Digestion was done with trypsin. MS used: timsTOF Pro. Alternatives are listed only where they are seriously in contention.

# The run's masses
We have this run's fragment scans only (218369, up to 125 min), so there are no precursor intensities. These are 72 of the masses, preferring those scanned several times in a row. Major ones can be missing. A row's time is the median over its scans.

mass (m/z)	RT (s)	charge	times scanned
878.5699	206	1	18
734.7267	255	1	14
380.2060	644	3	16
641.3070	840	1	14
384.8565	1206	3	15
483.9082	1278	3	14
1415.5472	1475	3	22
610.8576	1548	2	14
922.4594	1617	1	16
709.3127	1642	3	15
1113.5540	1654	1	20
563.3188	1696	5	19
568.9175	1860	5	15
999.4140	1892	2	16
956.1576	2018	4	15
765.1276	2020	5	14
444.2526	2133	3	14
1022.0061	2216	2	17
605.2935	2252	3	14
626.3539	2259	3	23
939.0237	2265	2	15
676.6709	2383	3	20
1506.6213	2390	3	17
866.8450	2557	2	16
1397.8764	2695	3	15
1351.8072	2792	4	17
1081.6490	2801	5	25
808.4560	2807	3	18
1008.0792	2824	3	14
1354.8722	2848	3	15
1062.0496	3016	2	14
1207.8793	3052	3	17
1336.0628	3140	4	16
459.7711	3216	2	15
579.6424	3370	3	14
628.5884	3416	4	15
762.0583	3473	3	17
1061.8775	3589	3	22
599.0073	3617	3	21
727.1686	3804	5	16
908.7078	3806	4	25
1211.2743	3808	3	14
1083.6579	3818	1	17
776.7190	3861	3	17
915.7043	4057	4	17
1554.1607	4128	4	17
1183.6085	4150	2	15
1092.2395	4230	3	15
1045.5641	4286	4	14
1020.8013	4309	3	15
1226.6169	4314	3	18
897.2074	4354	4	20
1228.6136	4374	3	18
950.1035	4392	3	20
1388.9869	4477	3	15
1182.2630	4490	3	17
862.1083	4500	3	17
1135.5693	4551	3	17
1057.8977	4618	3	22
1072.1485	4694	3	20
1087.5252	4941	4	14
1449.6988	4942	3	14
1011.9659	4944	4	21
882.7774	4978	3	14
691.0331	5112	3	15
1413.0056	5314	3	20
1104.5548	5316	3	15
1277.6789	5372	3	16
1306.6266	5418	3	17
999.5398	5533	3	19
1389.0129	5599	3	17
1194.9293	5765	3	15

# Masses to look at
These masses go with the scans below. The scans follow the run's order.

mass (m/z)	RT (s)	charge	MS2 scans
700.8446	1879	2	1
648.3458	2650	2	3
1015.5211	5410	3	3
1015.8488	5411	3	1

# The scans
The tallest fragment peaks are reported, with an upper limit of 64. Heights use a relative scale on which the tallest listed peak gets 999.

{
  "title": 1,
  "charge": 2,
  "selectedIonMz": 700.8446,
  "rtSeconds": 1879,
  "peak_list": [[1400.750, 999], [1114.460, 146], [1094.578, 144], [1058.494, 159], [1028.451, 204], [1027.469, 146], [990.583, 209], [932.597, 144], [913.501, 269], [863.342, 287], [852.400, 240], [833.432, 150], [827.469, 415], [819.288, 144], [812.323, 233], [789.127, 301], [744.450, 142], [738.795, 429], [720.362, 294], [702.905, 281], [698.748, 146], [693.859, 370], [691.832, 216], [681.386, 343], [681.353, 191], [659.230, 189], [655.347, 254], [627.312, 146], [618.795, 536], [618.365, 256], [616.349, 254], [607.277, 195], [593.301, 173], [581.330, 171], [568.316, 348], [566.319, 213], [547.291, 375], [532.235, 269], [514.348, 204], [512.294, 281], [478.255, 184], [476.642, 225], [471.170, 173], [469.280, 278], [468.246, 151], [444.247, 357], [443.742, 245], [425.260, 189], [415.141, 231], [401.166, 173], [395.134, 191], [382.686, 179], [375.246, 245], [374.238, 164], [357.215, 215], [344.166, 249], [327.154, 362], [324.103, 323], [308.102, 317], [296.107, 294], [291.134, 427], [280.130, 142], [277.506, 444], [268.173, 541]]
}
Fragment annotation:
374.238,y3 +LNK
744.450,y6 +KEL
547.291,y9++ +YAD
627.312,y10++ +C[Carbamidomethyl]
308.102,b2 +FC[Carbamidomethyl]
471.170,b3 +Y
1027.469,b8
357.215,y3-NH3
913.501,y8-NH3
618.795,b10-H2O++
691.832,parent-H2O++
Best candidate: FC[Carbamidomethyl]YADKELLNK
ID confidence: 0.95

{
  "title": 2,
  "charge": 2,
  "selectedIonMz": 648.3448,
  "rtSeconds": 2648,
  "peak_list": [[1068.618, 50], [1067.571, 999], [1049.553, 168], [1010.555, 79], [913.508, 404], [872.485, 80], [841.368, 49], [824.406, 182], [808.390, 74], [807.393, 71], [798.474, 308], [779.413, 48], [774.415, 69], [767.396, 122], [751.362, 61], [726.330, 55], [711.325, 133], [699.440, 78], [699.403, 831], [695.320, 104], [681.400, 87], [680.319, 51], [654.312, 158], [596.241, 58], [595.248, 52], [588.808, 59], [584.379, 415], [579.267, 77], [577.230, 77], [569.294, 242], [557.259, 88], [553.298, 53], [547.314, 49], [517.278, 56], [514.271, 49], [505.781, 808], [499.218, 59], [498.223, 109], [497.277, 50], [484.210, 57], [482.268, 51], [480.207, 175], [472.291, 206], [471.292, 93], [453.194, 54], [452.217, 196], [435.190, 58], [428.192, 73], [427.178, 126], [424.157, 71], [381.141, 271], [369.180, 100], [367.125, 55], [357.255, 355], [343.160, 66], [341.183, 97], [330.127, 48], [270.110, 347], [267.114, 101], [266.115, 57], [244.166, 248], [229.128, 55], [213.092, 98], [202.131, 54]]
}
Fragment annotation: nothing assigned
Best candidate: no peptide assigned

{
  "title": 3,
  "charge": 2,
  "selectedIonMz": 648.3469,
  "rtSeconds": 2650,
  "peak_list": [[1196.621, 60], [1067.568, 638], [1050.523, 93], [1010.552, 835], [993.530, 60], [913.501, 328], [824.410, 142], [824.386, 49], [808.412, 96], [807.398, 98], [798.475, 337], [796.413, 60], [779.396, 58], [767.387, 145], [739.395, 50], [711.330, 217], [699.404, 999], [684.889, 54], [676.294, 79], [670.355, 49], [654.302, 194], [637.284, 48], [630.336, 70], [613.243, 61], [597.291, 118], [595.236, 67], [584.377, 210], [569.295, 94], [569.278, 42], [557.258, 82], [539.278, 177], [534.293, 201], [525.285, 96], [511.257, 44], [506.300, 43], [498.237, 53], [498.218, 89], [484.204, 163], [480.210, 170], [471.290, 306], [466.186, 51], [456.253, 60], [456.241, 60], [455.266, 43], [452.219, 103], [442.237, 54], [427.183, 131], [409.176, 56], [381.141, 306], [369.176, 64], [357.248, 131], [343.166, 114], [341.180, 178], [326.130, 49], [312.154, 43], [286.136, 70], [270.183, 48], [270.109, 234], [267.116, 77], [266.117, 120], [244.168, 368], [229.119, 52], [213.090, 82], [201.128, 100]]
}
Fragment annotation: nothing assigned
Best candidate: unassigned

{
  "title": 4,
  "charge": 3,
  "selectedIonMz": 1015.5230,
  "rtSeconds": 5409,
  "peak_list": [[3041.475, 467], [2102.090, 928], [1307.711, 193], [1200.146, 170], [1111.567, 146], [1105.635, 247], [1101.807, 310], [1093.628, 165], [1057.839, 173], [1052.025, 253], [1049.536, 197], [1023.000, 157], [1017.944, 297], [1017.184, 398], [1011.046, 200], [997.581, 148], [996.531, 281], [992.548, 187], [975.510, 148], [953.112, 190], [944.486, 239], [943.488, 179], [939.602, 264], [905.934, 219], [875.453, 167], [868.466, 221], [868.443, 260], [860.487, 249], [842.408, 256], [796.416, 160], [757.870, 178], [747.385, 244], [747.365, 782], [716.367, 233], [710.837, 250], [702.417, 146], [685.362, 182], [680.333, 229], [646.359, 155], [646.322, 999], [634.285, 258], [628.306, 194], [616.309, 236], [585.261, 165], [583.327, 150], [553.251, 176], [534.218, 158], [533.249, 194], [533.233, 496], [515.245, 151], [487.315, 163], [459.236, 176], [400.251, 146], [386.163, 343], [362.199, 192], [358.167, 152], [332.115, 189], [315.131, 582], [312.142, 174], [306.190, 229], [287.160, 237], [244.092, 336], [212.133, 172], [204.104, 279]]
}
Fragment annotation:
860.487,y8
2102.090,y21
1200.146,y24++ +TPV
386.163,b4
533.233,b5 +F
646.322,b6 +I
747.365,b7 +T
943.488,b9 +PV
400.251,y4-H2O
628.306,b6-H2O
Best candidate: EQAGFITPVPGGVGPMTVAMLMQNTVLSAK
ID confidence: 0.60
Next best: something else, probability 0.40

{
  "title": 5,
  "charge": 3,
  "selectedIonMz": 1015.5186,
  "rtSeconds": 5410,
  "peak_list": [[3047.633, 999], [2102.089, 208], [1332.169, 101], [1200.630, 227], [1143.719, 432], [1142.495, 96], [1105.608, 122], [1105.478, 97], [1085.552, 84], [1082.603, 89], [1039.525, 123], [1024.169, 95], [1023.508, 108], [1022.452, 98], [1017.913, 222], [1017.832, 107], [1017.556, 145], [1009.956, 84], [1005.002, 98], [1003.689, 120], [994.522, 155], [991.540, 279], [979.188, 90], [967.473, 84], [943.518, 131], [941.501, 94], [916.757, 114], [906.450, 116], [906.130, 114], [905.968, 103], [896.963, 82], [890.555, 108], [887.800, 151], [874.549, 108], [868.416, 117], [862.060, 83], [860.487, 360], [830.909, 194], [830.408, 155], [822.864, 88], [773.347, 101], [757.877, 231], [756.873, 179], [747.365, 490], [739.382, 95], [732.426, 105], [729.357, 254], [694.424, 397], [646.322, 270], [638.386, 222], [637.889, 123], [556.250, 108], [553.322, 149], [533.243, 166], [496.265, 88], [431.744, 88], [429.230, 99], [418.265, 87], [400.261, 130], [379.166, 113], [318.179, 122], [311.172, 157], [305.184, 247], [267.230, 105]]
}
Fragment annotation:
305.184,y3 +SAK
418.265,y4 +L
732.426,y7 +NTV
860.487,y8 +Q
991.540,y9 +M
496.265,y9++
2102.089,y21
533.243,b5
646.322,b6 +I
747.365,b7 +T
400.261,y4-H2O
994.522,y20-NH3++
729.357,b7-H2O
1023.508,b10-NH3
311.172,internal VPGG
Best candidate: EQAGFITPVPGGVGPMTVAMLMQNTVLSAK
ID confidence: 0.90

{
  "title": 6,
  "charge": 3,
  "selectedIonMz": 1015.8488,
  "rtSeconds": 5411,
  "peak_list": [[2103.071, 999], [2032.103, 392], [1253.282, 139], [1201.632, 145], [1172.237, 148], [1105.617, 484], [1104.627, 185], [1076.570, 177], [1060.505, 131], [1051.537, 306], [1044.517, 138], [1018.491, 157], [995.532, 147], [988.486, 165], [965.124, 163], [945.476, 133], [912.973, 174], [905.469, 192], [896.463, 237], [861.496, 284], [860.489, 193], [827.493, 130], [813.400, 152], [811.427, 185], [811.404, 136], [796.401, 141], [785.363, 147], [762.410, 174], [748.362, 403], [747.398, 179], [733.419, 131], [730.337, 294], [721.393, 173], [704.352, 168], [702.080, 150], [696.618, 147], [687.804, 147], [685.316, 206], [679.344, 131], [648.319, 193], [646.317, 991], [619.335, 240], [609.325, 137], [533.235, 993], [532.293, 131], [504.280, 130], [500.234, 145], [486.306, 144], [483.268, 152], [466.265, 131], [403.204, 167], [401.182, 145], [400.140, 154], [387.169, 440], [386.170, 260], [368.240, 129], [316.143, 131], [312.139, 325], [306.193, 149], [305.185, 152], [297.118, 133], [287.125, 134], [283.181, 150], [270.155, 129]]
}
Fragment annotation: nothing assigned
Best candidate: no peptide assigned

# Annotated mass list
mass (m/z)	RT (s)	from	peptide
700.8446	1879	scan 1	FC[Carbamidomethyl]YADKELLNK
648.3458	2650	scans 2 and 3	unknown
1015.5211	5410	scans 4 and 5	EQAGFITPVPGGVGPMTVAMLMQNTVLSAK
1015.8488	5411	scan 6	unknown